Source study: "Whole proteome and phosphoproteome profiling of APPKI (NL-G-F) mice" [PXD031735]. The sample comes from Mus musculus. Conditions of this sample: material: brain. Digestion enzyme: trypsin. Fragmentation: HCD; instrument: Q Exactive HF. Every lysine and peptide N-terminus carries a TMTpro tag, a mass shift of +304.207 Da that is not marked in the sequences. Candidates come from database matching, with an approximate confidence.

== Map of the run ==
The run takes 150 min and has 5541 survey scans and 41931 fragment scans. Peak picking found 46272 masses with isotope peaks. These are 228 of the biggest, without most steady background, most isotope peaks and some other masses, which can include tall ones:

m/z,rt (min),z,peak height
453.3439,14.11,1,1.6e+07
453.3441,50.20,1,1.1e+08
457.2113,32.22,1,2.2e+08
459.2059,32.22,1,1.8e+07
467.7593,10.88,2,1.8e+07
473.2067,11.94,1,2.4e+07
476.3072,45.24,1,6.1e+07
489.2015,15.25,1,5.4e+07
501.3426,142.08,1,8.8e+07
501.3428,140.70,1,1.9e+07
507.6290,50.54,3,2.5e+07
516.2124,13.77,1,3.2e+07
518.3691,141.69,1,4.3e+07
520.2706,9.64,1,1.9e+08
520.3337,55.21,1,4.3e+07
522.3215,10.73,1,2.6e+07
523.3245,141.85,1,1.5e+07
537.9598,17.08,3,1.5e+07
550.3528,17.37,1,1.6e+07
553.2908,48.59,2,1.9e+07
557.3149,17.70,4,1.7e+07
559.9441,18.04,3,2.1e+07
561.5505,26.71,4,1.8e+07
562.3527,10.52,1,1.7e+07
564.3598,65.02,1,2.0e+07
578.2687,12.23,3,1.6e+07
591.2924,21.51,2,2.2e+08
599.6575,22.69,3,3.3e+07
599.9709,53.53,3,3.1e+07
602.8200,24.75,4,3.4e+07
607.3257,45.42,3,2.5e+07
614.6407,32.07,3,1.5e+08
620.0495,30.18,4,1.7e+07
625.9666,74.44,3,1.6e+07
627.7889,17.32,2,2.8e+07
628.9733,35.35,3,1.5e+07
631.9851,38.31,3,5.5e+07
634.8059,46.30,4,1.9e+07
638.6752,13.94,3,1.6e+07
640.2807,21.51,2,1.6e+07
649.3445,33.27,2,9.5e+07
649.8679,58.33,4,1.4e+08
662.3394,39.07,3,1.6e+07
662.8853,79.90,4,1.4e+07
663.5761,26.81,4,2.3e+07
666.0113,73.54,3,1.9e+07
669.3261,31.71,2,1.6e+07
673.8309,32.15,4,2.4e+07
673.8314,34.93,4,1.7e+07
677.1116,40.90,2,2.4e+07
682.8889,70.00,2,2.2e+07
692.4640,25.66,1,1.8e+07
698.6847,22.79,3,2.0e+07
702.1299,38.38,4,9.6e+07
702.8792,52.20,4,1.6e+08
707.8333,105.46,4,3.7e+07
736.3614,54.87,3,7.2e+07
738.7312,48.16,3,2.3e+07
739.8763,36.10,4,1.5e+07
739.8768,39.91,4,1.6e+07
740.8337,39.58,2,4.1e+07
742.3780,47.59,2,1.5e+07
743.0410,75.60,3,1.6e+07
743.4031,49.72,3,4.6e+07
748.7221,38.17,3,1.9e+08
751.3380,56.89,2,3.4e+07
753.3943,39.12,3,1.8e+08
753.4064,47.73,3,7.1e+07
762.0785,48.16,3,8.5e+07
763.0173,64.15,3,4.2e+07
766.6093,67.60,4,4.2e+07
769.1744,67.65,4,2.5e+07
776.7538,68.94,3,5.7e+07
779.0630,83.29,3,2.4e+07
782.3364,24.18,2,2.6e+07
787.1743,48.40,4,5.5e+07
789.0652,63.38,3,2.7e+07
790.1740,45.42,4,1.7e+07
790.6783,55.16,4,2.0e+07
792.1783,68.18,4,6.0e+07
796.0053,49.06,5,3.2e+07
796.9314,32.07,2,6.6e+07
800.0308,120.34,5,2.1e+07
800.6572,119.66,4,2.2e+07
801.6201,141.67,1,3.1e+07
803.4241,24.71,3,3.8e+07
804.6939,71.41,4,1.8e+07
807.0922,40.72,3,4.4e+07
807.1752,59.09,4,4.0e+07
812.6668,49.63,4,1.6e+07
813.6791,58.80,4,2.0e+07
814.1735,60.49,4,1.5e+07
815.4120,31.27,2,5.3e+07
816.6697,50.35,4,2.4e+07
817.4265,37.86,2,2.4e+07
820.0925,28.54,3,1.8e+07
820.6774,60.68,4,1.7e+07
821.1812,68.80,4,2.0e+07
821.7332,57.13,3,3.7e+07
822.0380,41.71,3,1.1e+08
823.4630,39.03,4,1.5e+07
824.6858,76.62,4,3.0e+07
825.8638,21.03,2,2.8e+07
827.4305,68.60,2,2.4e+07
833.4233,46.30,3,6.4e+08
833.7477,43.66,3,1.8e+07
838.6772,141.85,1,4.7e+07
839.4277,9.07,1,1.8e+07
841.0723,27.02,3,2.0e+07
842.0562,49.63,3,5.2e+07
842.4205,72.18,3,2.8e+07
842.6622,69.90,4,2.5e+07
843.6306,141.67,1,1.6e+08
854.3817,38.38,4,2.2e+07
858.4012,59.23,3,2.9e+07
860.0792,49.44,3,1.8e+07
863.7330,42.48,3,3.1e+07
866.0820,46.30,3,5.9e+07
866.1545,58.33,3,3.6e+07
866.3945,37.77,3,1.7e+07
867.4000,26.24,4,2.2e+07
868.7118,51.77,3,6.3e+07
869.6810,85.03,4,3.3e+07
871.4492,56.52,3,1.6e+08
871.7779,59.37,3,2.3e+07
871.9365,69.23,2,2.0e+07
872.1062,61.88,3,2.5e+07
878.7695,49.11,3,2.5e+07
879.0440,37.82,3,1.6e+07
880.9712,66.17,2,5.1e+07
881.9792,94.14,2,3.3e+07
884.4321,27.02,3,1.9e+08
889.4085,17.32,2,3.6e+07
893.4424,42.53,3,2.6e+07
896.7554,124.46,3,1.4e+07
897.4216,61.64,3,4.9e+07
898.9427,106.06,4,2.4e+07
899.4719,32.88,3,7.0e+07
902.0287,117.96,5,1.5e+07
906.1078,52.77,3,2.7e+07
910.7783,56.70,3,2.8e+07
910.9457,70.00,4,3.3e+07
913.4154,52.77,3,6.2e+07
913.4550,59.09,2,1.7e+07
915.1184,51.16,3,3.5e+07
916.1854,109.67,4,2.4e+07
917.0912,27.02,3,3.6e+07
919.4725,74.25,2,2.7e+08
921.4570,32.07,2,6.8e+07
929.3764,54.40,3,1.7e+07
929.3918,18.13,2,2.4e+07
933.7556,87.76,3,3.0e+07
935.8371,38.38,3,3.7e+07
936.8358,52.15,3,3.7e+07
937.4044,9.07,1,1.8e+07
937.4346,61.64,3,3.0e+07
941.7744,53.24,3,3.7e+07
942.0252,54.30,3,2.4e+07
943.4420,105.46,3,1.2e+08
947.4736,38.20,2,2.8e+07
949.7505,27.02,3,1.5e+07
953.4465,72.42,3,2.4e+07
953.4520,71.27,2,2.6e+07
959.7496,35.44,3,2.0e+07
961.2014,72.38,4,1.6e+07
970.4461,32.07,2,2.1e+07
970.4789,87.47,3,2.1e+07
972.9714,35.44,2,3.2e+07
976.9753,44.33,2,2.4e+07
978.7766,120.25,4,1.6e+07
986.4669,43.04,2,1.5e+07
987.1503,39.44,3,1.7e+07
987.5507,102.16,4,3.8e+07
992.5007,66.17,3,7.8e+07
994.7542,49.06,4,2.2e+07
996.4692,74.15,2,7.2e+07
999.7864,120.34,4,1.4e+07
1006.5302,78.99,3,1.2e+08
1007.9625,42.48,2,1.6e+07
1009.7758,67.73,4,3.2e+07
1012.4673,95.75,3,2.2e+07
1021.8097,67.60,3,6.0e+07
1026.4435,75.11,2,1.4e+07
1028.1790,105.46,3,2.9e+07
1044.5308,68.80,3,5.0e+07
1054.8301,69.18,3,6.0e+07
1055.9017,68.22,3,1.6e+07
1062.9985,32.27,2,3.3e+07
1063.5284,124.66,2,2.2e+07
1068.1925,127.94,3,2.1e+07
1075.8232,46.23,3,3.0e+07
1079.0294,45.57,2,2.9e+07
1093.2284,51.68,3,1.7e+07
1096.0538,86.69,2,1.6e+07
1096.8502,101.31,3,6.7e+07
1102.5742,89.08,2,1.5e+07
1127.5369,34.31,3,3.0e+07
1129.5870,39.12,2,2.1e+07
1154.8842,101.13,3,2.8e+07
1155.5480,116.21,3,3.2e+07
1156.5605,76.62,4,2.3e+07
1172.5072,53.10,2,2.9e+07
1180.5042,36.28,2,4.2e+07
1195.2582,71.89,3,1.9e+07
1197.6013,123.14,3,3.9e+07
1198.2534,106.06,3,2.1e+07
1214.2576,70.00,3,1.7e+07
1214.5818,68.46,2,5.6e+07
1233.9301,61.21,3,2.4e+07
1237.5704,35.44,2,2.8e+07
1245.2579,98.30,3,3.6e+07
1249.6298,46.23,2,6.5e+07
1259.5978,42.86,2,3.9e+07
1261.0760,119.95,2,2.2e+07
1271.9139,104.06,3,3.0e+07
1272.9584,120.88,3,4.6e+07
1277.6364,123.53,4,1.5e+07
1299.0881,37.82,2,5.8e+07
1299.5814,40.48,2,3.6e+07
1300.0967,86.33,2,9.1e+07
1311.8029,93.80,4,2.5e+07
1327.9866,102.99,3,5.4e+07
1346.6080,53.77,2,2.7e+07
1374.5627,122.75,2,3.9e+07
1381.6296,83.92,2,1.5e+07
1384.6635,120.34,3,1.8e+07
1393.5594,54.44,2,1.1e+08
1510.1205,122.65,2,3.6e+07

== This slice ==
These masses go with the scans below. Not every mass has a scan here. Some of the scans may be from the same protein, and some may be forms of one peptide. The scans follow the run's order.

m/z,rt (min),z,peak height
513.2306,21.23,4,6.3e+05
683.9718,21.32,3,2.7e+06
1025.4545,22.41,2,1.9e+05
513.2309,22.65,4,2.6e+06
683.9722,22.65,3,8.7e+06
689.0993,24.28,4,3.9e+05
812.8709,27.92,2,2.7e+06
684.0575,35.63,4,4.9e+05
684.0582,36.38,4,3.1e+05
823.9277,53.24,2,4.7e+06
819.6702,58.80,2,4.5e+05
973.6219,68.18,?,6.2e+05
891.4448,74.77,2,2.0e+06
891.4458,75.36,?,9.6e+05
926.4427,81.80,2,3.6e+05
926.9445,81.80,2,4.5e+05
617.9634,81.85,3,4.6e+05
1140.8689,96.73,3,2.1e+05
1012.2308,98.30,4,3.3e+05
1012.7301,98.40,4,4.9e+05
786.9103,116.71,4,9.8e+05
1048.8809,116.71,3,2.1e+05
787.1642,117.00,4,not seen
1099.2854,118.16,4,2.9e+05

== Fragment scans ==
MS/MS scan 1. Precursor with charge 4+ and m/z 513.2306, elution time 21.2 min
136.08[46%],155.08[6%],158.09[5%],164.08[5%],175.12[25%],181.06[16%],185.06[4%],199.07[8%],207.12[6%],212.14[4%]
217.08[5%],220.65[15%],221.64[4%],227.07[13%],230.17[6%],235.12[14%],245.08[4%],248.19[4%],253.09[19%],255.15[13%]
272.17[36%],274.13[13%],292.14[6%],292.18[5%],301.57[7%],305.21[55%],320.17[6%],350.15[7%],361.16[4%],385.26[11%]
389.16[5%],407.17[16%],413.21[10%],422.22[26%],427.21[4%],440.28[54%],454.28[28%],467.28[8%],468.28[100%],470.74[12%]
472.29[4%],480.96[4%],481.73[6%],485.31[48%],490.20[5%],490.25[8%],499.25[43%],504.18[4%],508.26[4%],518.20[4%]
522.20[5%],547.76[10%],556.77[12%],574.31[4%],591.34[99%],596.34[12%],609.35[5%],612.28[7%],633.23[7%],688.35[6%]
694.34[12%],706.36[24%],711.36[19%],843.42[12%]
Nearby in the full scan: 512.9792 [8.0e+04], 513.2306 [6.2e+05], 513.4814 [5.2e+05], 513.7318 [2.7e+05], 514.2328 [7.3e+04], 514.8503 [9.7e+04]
Fragment matches:
immonium Y 136.08
GP internal 155.08
y1-NH3 158.09
y1 175.12
PH-CO internal 207.12
DE-CO internal 217.08
DE-H2O internal 227.07
PH internal 235.12
DE internal 245.08
HD internal 253.09
y2-NH3 255.15
y2 272.17
GPH internal 292.14
tag ion 305.21
PHD internal 350.15
y3 385.26
DGPH internal 407.17
y7-H3PO4++ 422.22
a1 440.28
y4-H3PO4 454.28
b1 468.28
y8-H3PO4++ 470.74
y9-H3PO4++ 499.25
y10-H3PO4++ 556.77
y5-H3PO4 591.34
b2 596.34
b3-NH3 694.34
y6-H3PO4 706.36
b3 711.36
y7-H3PO4 843.42
Possible identities:
  YQDEDGPHDHS[Phospho]LPR, very strong, 99%

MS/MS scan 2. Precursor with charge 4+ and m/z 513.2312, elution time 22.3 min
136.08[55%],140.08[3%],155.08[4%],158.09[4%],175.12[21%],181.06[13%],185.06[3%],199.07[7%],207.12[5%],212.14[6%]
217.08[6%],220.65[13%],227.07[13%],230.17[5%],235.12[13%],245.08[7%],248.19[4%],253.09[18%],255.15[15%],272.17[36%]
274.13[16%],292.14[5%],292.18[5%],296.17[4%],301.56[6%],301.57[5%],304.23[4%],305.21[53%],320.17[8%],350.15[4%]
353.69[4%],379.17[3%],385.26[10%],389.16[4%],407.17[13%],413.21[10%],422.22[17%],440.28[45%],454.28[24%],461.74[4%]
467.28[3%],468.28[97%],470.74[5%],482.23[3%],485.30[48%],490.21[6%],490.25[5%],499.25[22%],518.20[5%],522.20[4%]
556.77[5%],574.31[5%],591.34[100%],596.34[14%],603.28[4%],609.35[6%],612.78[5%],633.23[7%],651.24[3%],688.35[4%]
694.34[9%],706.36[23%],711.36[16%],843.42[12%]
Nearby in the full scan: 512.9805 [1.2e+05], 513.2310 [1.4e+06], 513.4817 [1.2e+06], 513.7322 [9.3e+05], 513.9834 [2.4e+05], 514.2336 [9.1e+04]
Same precursor as scan 1. The peaks in common include that scan's b1, b2, b3, y1, y2 and y3.
Fragment matches:
immonium Y 136.08
GP internal 155.08
y1-NH3 158.09
y1 175.12
PH-CO internal 207.12
DE-CO internal 217.08
DE-H2O internal 227.07
PH internal 235.12
DE internal 245.08
HD internal 253.09
y2-NH3 255.15
y2 272.17
GPH internal 292.14
y5-H3PO4++ 296.17
tag ion 305.21
PHD internal 350.15
y6-H3PO4++ 353.69
y3 385.26
DGPH internal 407.17
y7-H3PO4++ 422.22
a1 440.28
y4-H3PO4 454.28
b1 468.28
y8-H3PO4++ 470.74
y9-H3PO4++ 499.25
y10-H3PO4++ 556.77
y5-H3PO4 591.34
b2 596.34
b3-NH3 694.34
y6-H3PO4 706.36
b3 711.36
y7-H3PO4 843.42
Possible identities:
  YQDEDGPHDHS[Phospho]LPR, very strong, 99%

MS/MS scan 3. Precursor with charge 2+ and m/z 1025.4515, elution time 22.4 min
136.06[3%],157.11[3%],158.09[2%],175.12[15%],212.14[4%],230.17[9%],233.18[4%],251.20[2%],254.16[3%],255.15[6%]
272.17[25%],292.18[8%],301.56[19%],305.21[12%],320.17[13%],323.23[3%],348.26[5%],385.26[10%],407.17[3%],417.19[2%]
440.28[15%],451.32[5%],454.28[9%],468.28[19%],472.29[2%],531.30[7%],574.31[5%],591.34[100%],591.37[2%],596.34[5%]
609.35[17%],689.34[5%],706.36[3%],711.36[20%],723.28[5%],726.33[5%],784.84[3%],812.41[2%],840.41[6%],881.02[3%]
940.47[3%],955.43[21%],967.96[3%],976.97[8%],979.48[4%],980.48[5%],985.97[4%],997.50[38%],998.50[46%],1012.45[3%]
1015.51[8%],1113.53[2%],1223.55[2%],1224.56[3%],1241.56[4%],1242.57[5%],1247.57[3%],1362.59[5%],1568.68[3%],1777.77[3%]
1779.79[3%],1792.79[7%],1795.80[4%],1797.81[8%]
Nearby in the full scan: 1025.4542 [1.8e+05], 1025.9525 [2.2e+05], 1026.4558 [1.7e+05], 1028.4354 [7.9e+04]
The same neutral mass as scan 1, in a different charge state. The peaks in common include scan 1's b1, b2, b3, y1, y2 and y3.
Fragment matches:
y1-H2O 157.11
y1-NH3 158.09
y1 175.12
y2-H2O 254.16
y2-NH3 255.15
y2 272.17
tag ion 305.21
y3 385.26
DGPH internal 407.17
a1 440.28
y4-H3PO4 454.28
b1 468.28
y5-H3PO4 591.34
b2 596.34
y6-H3PO4 706.36
b3 711.36
a4 812.41
b4 840.41
y8-H3PO4 940.47
b5 955.43
y9-H3PO4 997.50
y9-H3PO4 isotope 998.50
b6 1012.45
y11-H3PO4 1241.56
y11-H3PO4 isotope 1242.57
Possible identities:
  YQDEDGPHDHS[Phospho]LPR, very strong, 99%

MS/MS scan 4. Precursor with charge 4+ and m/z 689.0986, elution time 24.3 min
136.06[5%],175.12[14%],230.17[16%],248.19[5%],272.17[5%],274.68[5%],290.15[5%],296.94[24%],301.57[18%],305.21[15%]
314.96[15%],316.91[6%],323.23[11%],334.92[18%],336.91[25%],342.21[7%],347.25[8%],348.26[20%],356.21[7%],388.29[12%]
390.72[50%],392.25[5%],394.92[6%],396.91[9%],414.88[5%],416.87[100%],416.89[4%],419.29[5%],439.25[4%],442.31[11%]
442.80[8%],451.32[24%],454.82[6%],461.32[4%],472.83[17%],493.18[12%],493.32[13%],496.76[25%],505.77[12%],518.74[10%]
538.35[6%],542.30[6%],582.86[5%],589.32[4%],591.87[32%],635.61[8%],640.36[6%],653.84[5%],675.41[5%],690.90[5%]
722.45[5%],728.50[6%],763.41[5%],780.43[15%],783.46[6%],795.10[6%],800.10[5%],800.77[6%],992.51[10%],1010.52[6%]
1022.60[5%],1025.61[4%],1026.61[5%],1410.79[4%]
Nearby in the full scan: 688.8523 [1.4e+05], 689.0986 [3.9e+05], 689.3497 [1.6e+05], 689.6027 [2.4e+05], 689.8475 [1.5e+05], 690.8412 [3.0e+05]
Fragment matches:
y1 175.12
y2 272.17
tag ion 305.21
b3++ 356.21
b4-H3PO4++ 390.72
b5-H3PO4++ 439.25
b1 461.32
y7 763.41
b4-H3PO4 780.43
Possible identities:
  RYSS[Phospho]PHQS[Phospho]LLSIRGSLFSPR with an M+1 precursor, very weak, 35%
  RYSS[Phospho]PHQSLLS[Phospho]IRGSLFSPR with an M+1 precursor, very weak, 25%
  RYSS[Phospho]PHQSLLSIRGSLFS[Phospho]PR with an M+1 precursor, very weak, 5%
  something unlisted, very weak, 35%

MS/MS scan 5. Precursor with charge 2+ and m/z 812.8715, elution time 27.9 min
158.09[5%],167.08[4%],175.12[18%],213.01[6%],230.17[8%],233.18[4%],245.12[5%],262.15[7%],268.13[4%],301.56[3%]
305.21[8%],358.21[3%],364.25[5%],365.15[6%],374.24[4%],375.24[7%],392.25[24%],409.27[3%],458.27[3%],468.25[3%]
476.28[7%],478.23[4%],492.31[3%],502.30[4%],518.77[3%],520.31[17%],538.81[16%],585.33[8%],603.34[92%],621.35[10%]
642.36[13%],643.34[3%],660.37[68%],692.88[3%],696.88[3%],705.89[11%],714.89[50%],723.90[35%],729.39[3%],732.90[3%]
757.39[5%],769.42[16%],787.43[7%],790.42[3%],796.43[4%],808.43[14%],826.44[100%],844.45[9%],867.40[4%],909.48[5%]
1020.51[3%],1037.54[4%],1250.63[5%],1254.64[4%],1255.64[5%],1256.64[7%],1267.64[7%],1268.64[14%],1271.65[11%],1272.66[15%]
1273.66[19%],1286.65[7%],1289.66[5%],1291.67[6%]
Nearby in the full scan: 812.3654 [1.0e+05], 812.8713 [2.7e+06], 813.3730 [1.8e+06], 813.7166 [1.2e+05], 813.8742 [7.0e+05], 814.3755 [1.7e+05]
Fragment matches:
y1-NH3 158.09
y1 175.12
y2-NH3 245.12
y2 262.15
tag ion 305.21
y3-NH3 358.21
a1 364.25
y3 375.24
b1 392.25
y4-H2O 458.27
y4 476.28
a2 492.31
b2-H2O 502.30
b2 520.31
b3-H3PO4 603.34
y6-H2O 642.36
y6-NH3 643.34
y6 660.37
y7-H3PO4 729.39
y8-H3PO4 826.44
b5-H3PO4 867.40
Possible identities:
  SQT[Phospho]PS[Phospho]PSTLSR, strong, 95%

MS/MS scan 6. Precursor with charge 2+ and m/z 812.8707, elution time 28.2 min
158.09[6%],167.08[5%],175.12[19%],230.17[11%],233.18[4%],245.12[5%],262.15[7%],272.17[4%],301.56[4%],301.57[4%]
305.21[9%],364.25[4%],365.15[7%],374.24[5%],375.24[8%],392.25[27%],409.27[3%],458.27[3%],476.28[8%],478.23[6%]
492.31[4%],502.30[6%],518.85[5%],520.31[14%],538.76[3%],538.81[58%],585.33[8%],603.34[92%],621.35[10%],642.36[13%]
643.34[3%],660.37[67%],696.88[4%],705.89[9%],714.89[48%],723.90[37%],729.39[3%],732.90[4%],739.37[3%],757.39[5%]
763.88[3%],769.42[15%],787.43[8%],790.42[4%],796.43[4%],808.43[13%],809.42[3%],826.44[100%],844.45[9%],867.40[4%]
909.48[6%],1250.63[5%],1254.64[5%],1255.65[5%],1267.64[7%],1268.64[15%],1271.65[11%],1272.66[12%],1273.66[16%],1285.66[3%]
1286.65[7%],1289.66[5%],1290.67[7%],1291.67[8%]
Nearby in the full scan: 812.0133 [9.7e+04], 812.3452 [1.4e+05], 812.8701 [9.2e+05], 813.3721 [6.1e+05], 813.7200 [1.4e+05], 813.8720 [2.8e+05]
Same precursor as scan 5 and at about the same time. Recurring here: that scan's b1, b2, y1, y2, y3, y4 and y6.
Fragment matches:
y1-NH3 158.09
y1 175.12
y2-NH3 245.12
y2 262.15
tag ion 305.21
a1 364.25
y3 375.24
b1 392.25
y4-H2O 458.27
y4 476.28
a2 492.31
b2-H2O 502.30
b2 520.31
b3-H3PO4 603.34
y6-H2O 642.36
y6-NH3 643.34
y6 660.37
y7-H3PO4 729.39
prec-H3PO4++ 763.88
y8-H3PO4 826.44
b5-H3PO4 867.40
Possible identities:
  SQT[Phospho]PS[Phospho]PSTLSR, strong, 95%

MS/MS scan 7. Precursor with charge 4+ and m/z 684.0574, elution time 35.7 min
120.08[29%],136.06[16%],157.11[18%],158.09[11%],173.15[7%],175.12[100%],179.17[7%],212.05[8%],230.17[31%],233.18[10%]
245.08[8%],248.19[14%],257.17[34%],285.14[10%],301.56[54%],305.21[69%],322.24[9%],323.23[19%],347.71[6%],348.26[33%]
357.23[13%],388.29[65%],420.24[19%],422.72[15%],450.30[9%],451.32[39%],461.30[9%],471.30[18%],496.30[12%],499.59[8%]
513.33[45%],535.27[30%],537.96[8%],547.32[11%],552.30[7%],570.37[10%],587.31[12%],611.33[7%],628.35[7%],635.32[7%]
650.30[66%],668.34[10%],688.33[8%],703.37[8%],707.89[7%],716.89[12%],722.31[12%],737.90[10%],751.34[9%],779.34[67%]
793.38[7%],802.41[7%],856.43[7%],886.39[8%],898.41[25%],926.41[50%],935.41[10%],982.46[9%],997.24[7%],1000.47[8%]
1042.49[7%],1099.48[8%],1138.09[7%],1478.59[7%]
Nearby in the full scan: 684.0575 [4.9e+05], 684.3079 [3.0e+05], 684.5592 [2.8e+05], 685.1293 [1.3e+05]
Fragment matches:
immonium F 120.08
y1-H2O 157.11
y1-NH3 158.09
y1 175.12
y4-H3PO4++ 257.17
tag ion 305.21
b1 420.24
y7-H3PO4++ 422.72
y4-H3PO4 513.33
b2 535.27
y5-H3PO4 628.35
b3 650.30
a4 751.34
b4 779.34
a5 898.41
b5 926.41
Possible identities:
  DDDEFHKS[Phospho]ESEDS[Phospho]IRR, moderate, 80%
  DDDEFHKSES[Phospho]EDS[Phospho]IRR, very weak, 15%

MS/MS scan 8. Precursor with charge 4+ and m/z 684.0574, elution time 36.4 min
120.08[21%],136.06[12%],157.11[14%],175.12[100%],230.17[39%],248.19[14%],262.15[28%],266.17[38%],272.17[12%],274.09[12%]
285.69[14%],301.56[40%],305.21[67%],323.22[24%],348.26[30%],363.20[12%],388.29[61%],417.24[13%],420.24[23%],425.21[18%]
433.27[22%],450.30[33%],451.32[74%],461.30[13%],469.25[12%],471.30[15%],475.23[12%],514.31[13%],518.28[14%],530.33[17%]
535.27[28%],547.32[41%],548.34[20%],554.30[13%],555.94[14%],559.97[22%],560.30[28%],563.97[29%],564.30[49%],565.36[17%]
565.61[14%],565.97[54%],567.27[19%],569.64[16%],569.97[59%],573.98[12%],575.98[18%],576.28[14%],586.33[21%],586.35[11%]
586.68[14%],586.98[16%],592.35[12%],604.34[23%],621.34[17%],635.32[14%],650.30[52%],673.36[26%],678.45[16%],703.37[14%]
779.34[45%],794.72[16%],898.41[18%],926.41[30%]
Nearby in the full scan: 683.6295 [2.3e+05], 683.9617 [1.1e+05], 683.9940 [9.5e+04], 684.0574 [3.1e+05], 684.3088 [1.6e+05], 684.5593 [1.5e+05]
Fragment matches:
immonium F 120.08
y1-H2O 157.11
y1 175.12
y4++ 266.17
tag ion 305.21
b1 420.24
y4-NH3 514.31
b2 535.27
b3 650.30
b4 779.34
a5 898.41
b5 926.41
Possible identities:
  DDDEFHKS[Phospho]ES[Phospho]EDSIRR, strong, 85%
  something unlisted, very weak, 15%

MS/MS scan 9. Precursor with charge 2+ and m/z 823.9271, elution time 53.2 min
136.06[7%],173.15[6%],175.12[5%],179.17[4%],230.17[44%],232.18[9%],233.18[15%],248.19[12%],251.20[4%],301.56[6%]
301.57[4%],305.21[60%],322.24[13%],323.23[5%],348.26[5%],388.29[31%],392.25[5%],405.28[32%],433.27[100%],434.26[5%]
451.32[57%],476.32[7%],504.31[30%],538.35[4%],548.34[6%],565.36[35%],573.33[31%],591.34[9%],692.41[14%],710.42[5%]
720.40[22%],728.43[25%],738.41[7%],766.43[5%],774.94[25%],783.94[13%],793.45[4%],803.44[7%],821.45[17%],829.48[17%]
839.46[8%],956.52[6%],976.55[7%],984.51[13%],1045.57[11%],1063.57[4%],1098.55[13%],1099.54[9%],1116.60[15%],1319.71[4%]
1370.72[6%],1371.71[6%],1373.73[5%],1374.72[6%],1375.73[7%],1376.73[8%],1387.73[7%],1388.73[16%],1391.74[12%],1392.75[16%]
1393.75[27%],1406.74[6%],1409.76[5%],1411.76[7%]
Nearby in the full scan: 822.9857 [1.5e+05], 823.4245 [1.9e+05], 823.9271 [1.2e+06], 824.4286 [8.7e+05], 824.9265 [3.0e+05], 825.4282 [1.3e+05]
Fragment matches:
tag ion 305.21
a1 405.28
b1 433.27
y1 451.32
a2 476.32
b2 504.31
y2-NH3 548.34
y2 565.36
b3-H3PO4 573.33
y3-H2O 710.42
b4-H3PO4 720.40
y3 728.43
prec-H3PO4++ 774.94
b5-H3PO4 821.45
y4 829.48
y5 976.55
b6-H3PO4 984.51
y6-H3PO4 1045.57
b7-H3PO4 1098.55
y7-H3PO4 1116.60
Possible identities:
  QAS[Phospho]FTYNK, moderate, 80%
  QASFT[Phospho]YNK, very weak, 20%

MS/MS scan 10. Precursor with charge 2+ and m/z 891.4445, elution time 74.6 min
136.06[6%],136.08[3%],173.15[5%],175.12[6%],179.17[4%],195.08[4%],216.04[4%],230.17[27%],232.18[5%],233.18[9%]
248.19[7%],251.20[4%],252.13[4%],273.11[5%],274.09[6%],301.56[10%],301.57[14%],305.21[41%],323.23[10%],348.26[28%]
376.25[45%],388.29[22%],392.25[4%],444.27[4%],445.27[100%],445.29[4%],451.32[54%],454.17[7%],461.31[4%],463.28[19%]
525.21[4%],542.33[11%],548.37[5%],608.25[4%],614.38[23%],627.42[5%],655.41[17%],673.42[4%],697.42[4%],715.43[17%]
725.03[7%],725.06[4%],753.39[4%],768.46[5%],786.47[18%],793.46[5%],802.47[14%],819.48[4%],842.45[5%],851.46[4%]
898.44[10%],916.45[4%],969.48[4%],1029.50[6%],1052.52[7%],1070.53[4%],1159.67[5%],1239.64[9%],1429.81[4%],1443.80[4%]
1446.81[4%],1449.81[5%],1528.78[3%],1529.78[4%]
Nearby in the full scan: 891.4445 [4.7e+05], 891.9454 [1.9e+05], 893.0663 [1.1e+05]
Fragment matches:
immonium Y 136.08
immonium Y(ph) 216.04
tag ion 305.21
a1 348.26
b1 376.25
b2-H3PO4 445.27
y1 451.32
PLY[Phospho] internal 454.17
PLY[Phospho]A internal 525.21
b3-H3PO4 542.33
y2 614.38
b4-H3PO4 655.41
y3-H2O 697.42
y3 715.43
b4 753.39
y4-H2O 768.46
y4 786.47
prec-H3PO4++ 842.45
b5-H3PO4 898.44
b6-H3PO4 969.48
y5 1029.50
b7-H3PO4 1070.53
y7 1239.64
Possible identities:
  AS[Phospho]PLY[Phospho]ATYK, very strong, 99%

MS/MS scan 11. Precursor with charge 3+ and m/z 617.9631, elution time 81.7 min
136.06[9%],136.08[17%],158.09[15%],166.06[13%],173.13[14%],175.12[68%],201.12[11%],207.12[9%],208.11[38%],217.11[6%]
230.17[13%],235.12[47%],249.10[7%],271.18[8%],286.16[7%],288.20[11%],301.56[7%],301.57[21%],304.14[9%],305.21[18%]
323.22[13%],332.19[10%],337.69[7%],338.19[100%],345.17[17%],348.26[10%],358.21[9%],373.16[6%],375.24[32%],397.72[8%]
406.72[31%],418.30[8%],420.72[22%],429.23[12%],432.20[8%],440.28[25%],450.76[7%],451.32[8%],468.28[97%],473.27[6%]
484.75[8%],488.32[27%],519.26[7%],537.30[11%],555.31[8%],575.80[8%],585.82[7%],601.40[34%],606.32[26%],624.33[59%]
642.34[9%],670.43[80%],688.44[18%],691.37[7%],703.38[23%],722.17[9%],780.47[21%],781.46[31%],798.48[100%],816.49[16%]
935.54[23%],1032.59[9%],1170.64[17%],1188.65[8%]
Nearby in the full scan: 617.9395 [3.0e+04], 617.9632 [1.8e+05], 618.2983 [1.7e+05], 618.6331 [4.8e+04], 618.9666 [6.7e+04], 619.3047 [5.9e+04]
Fragment matches:
immonium Y 136.08
y1-NH3 158.09
LS-CO internal 173.13
y1 175.12
LS internal 201.12
PH-CO internal 207.12
PH internal 235.12
y2-NH3 271.18
y2 288.20
tag ion 305.21
y3-NH3 358.21
y3 375.24
a1 440.28
b1 468.28
y4 488.32
b2-H2O 537.30
b2 555.31
y5 601.40
b3-H3PO4 624.33
y6-H3PO4 670.43
y7-H3PO4 798.48
y8-H3PO4 935.54
y9-H3PO4 1032.59
Possible identities:
  YSS[Phospho]PHQS[Phospho]LLSIR, very strong, 98%

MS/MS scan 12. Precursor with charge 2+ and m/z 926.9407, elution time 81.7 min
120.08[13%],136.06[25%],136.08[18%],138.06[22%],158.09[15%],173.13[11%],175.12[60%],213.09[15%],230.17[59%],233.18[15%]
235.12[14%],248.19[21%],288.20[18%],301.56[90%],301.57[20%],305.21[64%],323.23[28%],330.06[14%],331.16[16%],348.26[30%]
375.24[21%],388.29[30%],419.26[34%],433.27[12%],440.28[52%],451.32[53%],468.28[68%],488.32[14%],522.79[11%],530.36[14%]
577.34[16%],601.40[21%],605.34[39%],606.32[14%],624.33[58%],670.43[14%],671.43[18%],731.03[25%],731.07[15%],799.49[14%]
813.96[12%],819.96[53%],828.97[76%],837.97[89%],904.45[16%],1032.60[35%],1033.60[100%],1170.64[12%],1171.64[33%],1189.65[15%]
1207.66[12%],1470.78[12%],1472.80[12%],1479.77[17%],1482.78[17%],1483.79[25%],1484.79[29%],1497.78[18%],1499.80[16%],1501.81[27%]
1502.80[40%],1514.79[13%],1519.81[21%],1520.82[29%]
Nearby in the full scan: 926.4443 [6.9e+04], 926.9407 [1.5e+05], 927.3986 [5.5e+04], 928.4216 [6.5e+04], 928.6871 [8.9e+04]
Fragment matches:
immonium Y 136.08
y1-NH3 158.09
y1 175.12
y2 288.20
tag ion 305.21
y3 375.24
a1 440.28
b1 468.28
y4 488.32
y5 601.40
b3-H3PO4 624.33
y6-H3PO4 670.43
y6-H3PO4 isotope 671.43
y9-H3PO4 1032.60
y9-H3PO4 isotope 1033.60
Possible identities:
  YSS[Phospho]PHQS[Phospho]LLSIR with an M+1 precursor, moderate, 75%
  something unlisted, very weak, 25%

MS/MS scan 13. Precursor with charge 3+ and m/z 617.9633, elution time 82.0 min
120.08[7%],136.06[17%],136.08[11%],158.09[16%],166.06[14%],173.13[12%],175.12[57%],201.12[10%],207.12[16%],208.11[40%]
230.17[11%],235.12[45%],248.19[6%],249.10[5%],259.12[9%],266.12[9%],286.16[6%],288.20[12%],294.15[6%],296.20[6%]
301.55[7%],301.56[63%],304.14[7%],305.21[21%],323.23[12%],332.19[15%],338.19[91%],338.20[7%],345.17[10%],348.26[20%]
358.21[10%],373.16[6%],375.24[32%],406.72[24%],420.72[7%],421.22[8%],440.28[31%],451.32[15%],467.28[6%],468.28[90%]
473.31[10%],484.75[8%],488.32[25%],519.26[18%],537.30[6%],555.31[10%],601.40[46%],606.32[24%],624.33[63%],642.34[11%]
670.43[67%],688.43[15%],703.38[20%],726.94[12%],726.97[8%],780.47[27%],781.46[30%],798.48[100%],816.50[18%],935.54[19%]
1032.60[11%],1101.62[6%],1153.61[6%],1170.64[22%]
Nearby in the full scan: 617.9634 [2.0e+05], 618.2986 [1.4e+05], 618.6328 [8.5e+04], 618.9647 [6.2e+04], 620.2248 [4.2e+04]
The same precursor as scan 11 and at about the same time. Shared peaks include that scan's b1, b2, y1, y2, y3, y4 and y5.
Fragment matches:
immonium Y 136.08
y1-NH3 158.09
LS-CO internal 173.13
y1 175.12
LS internal 201.12
PH-CO internal 207.12
PH internal 235.12
HQ internal 266.12
y2 288.20
tag ion 305.21
y3-NH3 358.21
y3 375.24
a1 440.28
b1 468.28
y4 488.32
b2-H2O 537.30
b2 555.31
y5 601.40
b3-H3PO4 624.33
y6-H3PO4 670.43
y7-H3PO4 798.48
y8-H3PO4 935.54
y9-H3PO4 1032.60
Possible identities:
  YSS[Phospho]PHQS[Phospho]LLSIR, very strong, 98%

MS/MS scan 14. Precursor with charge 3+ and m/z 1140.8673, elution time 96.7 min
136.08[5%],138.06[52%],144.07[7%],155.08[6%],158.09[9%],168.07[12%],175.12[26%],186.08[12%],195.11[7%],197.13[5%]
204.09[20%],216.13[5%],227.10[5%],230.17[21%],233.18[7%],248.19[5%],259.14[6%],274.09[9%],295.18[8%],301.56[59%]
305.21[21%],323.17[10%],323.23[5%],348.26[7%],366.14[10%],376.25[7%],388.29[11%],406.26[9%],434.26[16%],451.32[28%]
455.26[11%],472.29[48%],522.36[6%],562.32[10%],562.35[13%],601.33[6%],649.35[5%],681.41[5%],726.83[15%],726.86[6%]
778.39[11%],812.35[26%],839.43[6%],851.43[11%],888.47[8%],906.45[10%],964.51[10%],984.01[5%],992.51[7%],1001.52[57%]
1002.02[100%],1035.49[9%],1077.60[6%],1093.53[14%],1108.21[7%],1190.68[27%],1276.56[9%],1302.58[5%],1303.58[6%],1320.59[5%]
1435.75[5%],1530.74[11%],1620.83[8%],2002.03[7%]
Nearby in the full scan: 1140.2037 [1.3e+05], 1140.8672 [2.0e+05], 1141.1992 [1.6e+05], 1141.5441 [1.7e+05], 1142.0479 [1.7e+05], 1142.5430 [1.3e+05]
Fragment matches:
immonium Y 136.08
y1-NH3 158.09
y1 175.12
y2-NH3 259.14
tag ion 305.21
a1 406.26
b1 434.26
y4-NH3 455.26
y4 472.29
b2 562.32
y5 601.33
b3 649.35
b4 778.39
y7 851.43
y15++ 888.47
b5 906.45
y8 964.51
y17-H2O++ 992.51
y17++ 1001.52
y17++ isotope 1002.02
b6 1035.49
y9 1077.60
y19-H3PO4++ 1093.53
y10 1190.68
b9-H3PO4 1320.59
y17 2002.03
Possible identities:
  EQSEQETS[Phospho]DPERGQEDLILSYEPVTR with an M+1 precursor, moderate, 70%
  EQSEQET[Phospho]SDPERGQEDLILSYEPVTR with an M+1 precursor, very weak, 25%

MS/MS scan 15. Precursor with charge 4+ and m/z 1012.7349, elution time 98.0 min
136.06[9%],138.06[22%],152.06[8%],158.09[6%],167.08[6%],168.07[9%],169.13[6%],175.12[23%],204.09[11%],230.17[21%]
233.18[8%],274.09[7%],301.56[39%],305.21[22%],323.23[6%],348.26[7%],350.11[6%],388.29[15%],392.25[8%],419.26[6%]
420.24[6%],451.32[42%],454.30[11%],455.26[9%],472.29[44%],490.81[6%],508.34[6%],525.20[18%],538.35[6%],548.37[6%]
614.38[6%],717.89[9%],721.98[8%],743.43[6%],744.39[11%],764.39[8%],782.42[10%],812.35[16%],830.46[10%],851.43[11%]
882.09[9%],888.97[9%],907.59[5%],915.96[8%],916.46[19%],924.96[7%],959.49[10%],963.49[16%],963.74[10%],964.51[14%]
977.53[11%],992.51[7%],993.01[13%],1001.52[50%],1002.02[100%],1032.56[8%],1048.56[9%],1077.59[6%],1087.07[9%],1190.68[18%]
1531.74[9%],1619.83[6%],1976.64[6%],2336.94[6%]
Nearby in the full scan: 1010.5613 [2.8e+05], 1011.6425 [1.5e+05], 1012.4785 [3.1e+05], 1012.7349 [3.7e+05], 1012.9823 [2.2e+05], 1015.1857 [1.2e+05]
Fragment matches:
y1-NH3 158.09
y1 175.12
tag ion 305.21
b1 419.26
y4-NH3 455.26
y4 472.29
b3++ 490.81
b7-H3PO4++ 717.89
y6 764.39
b8-H3PO4++ 782.42
y7 851.43
y8 964.51
y17-H2O++ 992.51
y17-NH3++ 993.01
y17++ 1001.52
y17++ isotope 1002.02
y9 1077.59
y10 1190.68
y14 1619.83
Possible identities:
  NKEQS[Phospho]EQETS[Phospho]DPERGQEDLILSYEPVTR with an M+2 precursor, weak, 45%
  NKEQS[Phospho]EQET[Phospho]SDPERGQEDLILSYEPVTR with an M+2 precursor, weak, 45%

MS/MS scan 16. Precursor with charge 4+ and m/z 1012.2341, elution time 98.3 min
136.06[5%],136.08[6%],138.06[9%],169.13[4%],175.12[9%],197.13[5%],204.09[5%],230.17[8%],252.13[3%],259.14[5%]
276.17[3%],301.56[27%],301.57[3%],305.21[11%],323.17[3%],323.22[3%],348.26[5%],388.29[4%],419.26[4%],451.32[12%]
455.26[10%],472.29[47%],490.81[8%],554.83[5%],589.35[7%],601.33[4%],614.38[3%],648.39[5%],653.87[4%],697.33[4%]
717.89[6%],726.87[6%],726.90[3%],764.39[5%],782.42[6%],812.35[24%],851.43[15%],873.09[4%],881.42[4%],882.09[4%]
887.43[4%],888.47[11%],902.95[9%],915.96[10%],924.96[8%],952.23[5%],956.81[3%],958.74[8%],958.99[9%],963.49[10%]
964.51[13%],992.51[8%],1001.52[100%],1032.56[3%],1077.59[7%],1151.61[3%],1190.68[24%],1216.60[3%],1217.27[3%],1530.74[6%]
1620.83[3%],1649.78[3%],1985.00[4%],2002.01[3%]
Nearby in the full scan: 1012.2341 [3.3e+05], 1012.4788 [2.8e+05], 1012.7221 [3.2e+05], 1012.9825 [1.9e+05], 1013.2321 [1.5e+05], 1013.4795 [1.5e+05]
Fragment matches:
immonium Y 136.08
PV-CO internal 169.13
y1 175.12
PV internal 197.13
y2-NH3 259.14
y2 276.17
tag ion 305.21
b1 419.26
y4-NH3 455.26
y4 472.29
b3++ 490.81
b4++ 554.83
b5-H3PO4++ 589.35
y5 601.33
b6-H3PO4++ 653.87
PERGQE internal 697.33
b7-H3PO4++ 717.89
y6 764.39
b8-H3PO4++ 782.42
y7 851.43
y15++ 888.47
y8 964.51
y17-H2O++ 992.51
y17++ 1001.52
y9 1077.59
y10 1190.68
y17-NH3 1985.00
y17 2002.01
Possible identities:
  NKEQS[Phospho]EQETS[Phospho]DPERGQEDLILSYEPVTR, weak, 50%
  NKEQS[Phospho]EQET[Phospho]SDPERGQEDLILSYEPVTR, weak, 45%

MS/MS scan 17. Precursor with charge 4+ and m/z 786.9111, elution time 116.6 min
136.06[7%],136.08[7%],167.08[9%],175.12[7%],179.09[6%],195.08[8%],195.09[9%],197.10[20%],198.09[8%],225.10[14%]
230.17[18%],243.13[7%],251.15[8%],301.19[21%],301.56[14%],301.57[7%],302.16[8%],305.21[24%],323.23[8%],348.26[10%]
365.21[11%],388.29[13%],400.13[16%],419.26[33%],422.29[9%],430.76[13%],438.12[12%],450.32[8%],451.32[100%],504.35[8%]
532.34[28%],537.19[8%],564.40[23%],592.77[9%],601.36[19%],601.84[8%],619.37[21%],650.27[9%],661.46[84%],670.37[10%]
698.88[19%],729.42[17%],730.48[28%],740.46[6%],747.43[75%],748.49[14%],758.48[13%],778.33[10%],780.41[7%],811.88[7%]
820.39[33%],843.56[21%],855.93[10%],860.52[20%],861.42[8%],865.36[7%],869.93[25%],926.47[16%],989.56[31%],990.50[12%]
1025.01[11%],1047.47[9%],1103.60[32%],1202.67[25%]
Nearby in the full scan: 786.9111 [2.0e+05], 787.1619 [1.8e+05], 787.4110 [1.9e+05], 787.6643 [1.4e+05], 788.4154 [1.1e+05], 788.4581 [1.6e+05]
Fragment matches:
immonium Y 136.08
HG internal 195.09
SH-CO internal 197.10
SH internal 225.10
IE internal 243.13
HI internal 251.15
tag ion 305.21
GY[Phospho]V internal 400.13
b1 419.26
y5-H3PO4++ 422.29
HGY[Phospho] internal 438.12
y1 451.32
a2 504.35
b2 532.34
VHGY[Phospho] internal 537.19
y2 564.40
b3-H2O 601.36
b3 619.37
y3 661.46
b9++ 670.37
b10++ 698.88
b4-H2O 729.42
y4-H3PO4 730.48
b4 747.43
b11-NH3++ 811.88
b11++ 820.39
y5-H3PO4 843.56
b5 860.52
b12-NH3++ 861.42
b12++ 869.93
b13++ 926.47
b6 989.56
b14++ 990.50
b15-H2O++ 1025.01
b7 1103.60
b8 1202.67
Possible identities:
  NLSQIENVHGY[Phospho]VLQSHIS[Phospho]PLK, strong, 95%

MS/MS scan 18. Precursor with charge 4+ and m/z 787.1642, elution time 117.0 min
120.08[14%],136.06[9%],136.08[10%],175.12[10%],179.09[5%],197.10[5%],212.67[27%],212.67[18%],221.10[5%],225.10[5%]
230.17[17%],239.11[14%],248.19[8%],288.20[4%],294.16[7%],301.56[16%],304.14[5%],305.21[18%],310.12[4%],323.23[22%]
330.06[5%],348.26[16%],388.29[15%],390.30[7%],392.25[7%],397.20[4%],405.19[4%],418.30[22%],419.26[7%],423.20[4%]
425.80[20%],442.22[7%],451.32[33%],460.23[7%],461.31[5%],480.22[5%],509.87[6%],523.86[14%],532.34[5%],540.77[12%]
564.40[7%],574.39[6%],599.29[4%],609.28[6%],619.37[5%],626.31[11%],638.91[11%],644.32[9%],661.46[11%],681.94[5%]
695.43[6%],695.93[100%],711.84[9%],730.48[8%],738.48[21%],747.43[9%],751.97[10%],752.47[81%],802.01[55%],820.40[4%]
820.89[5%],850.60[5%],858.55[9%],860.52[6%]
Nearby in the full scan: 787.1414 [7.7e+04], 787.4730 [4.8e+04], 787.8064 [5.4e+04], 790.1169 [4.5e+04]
Fragment matches:
immonium Y 136.08
tag ion 305.21
b1 419.26
y1 451.32
b2 532.34
y2 564.40
b3 619.37
y3 661.46
y4-H3PO4 730.48
b4 747.43
b11++ 820.40
b11++ isotope 820.89
b5 860.52
Possible identities:
  NLSQIENVHGY[Phospho]VLQSHIS[Phospho]PLK with an M+1 precursor, weak, 60%
  NLSQIENVHGYVLQS[Phospho]HIS[Phospho]PLK with an M+1 precursor, very weak, 15%
  something unlisted, very weak, 25%

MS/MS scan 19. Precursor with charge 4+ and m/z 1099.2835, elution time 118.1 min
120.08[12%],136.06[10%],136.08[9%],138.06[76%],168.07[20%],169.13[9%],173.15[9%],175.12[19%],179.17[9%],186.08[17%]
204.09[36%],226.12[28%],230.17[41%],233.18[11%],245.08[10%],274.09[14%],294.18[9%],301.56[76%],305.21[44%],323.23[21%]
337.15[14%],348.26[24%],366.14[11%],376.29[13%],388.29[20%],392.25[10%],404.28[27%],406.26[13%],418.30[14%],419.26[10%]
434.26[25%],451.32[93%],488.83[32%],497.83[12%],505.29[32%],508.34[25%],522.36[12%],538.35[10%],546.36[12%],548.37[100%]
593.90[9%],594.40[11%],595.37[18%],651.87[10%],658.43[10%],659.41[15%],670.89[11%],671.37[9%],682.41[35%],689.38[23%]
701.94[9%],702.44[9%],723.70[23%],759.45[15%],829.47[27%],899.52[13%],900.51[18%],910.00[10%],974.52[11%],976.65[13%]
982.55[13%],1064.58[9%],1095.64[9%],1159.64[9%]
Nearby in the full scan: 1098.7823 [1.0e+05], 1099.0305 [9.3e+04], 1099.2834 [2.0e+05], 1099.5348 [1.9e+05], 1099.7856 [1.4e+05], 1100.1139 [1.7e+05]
Fragment matches:
immonium F 120.08
tag ion 305.21
a1 406.26
b1 434.26
y1 451.32
b2 505.29
y2 548.37
y3-H2O 658.43
y3-NH3 659.41
b4-H2O 671.37
b4 689.38
b6 899.52
b6 isotope 900.51
b7-CH4SO 982.55
b8-CH4SO 1095.64
b8 1159.64
Possible identities:
  EAPSPLM[Oxidation]IHS[Phospho]PQMPQFQS[Phospho]LTHQSPPQQN[Deamidated]VQPK with an M+1 precursor, very weak, 25%
  EAPSPLM[Oxidation]IHS[Phospho]PQMPQFQSLTHQS[Phospho]PPQQNVQPK with an M+2 precursor, very weak, 20%
  EAPSPLM[Oxidation]IHS[Phospho]PQMPQFQS[Phospho]LTHQSPPQQ[Deamidated]NVQPK with an M+1 precursor, very weak, 5%
  EAPSPLM[Oxidation]IHS[Phospho]PQMPQFQS[Phospho]LTHQSPPQ[Deamidated]QNVQPK with an M+1 precursor, very weak, 5%
  something unlisted, weak, 45%

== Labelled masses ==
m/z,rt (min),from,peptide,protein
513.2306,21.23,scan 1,YQDEDGPHDHS[Phospho]LPR,Dlg2
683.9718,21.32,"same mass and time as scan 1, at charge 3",YQDEDGPHDHS[Phospho]LPR,Dlg2
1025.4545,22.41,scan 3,YQDEDGPHDHS[Phospho]LPR,Dlg2
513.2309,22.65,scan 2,YQDEDGPHDHS[Phospho]LPR,Dlg2
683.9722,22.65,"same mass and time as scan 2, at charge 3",YQDEDGPHDHS[Phospho]LPR,Dlg2
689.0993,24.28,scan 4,RYSS[Phospho]PHQS[Phospho]LLSIRGSLFSPR with an M+1 precursor (only a guess),"Scn1a, if the peptide is right"
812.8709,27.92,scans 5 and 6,SQT[Phospho]PS[Phospho]PSTLSR,Ralgapa1
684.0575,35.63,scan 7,DDDEFHKS[Phospho]ESEDS[Phospho]IRR (site uncertain),Scn1a
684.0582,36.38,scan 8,DDDEFHKS[Phospho]ES[Phospho]EDSIRR,Scn1a
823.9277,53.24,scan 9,QAS[Phospho]FTYNK (site uncertain),Scn1a
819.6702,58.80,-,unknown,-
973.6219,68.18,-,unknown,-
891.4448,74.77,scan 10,AS[Phospho]PLY[Phospho]ATYK,Begain
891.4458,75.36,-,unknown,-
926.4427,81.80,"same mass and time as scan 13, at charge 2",YSS[Phospho]PHQS[Phospho]LLSIR,Scn1a
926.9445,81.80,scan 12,YSS[Phospho]PHQS[Phospho]LLSIR with an M+1 precursor (uncertain),"Scn1a, if the peptide is right"
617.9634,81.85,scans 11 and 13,YSS[Phospho]PHQS[Phospho]LLSIR,Scn1a
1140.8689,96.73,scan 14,EQSEQETS[Phospho]DPERGQEDLILSYEPVTR with an M+1 precursor (site uncertain),Dlg2
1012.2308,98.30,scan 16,NKEQS[Phospho]EQETS[Phospho]DPERGQEDLILSYEPVTR (site uncertain),Dlg2
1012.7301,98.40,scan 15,NKEQS[Phospho]EQETS[Phospho]DPERGQEDLILSYEPVTR with an M+2 precursor (site uncertain),Dlg2
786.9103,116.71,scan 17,NLSQIENVHGY[Phospho]VLQSHIS[Phospho]PLK,Dlg2
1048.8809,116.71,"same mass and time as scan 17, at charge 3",NLSQIENVHGY[Phospho]VLQSHIS[Phospho]PLK,Dlg2
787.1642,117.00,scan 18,NLSQIENVHGY[Phospho]VLQSHIS[Phospho]PLK with an M+1 precursor (uncertain),"Dlg2, if the peptide is right"
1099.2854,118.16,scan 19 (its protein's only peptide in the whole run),EAPSPLM[Oxidation]IHS[Phospho]PQMPQFQS[Phospho]LTHQSPPQQN[Deamidated]VQPK with an M+1 precursor (only a guess),"Brd4, if the peptide is right (rests on one peptide)"

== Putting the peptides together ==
- Scans 1, 2, 3, 14, 15, 16 and 17: 4 peptides of Discs large MAGUK scaffold protein 2 (Dlg2, E9Q2L2). These scans cover residues 18-31, 48-68 and 647-674 of its 870 residues. Scan 18 may belong here too.
- Scans 7, 8, 9, 11 and 13: 3 peptides of Sodium channel protein type 1 subunit alpha (Scn1a, A2APX8). These scans cover residues 516-531, 549-560 and 1937-1944 of its 2009 residues. Scans 4 and 12 may belong here too.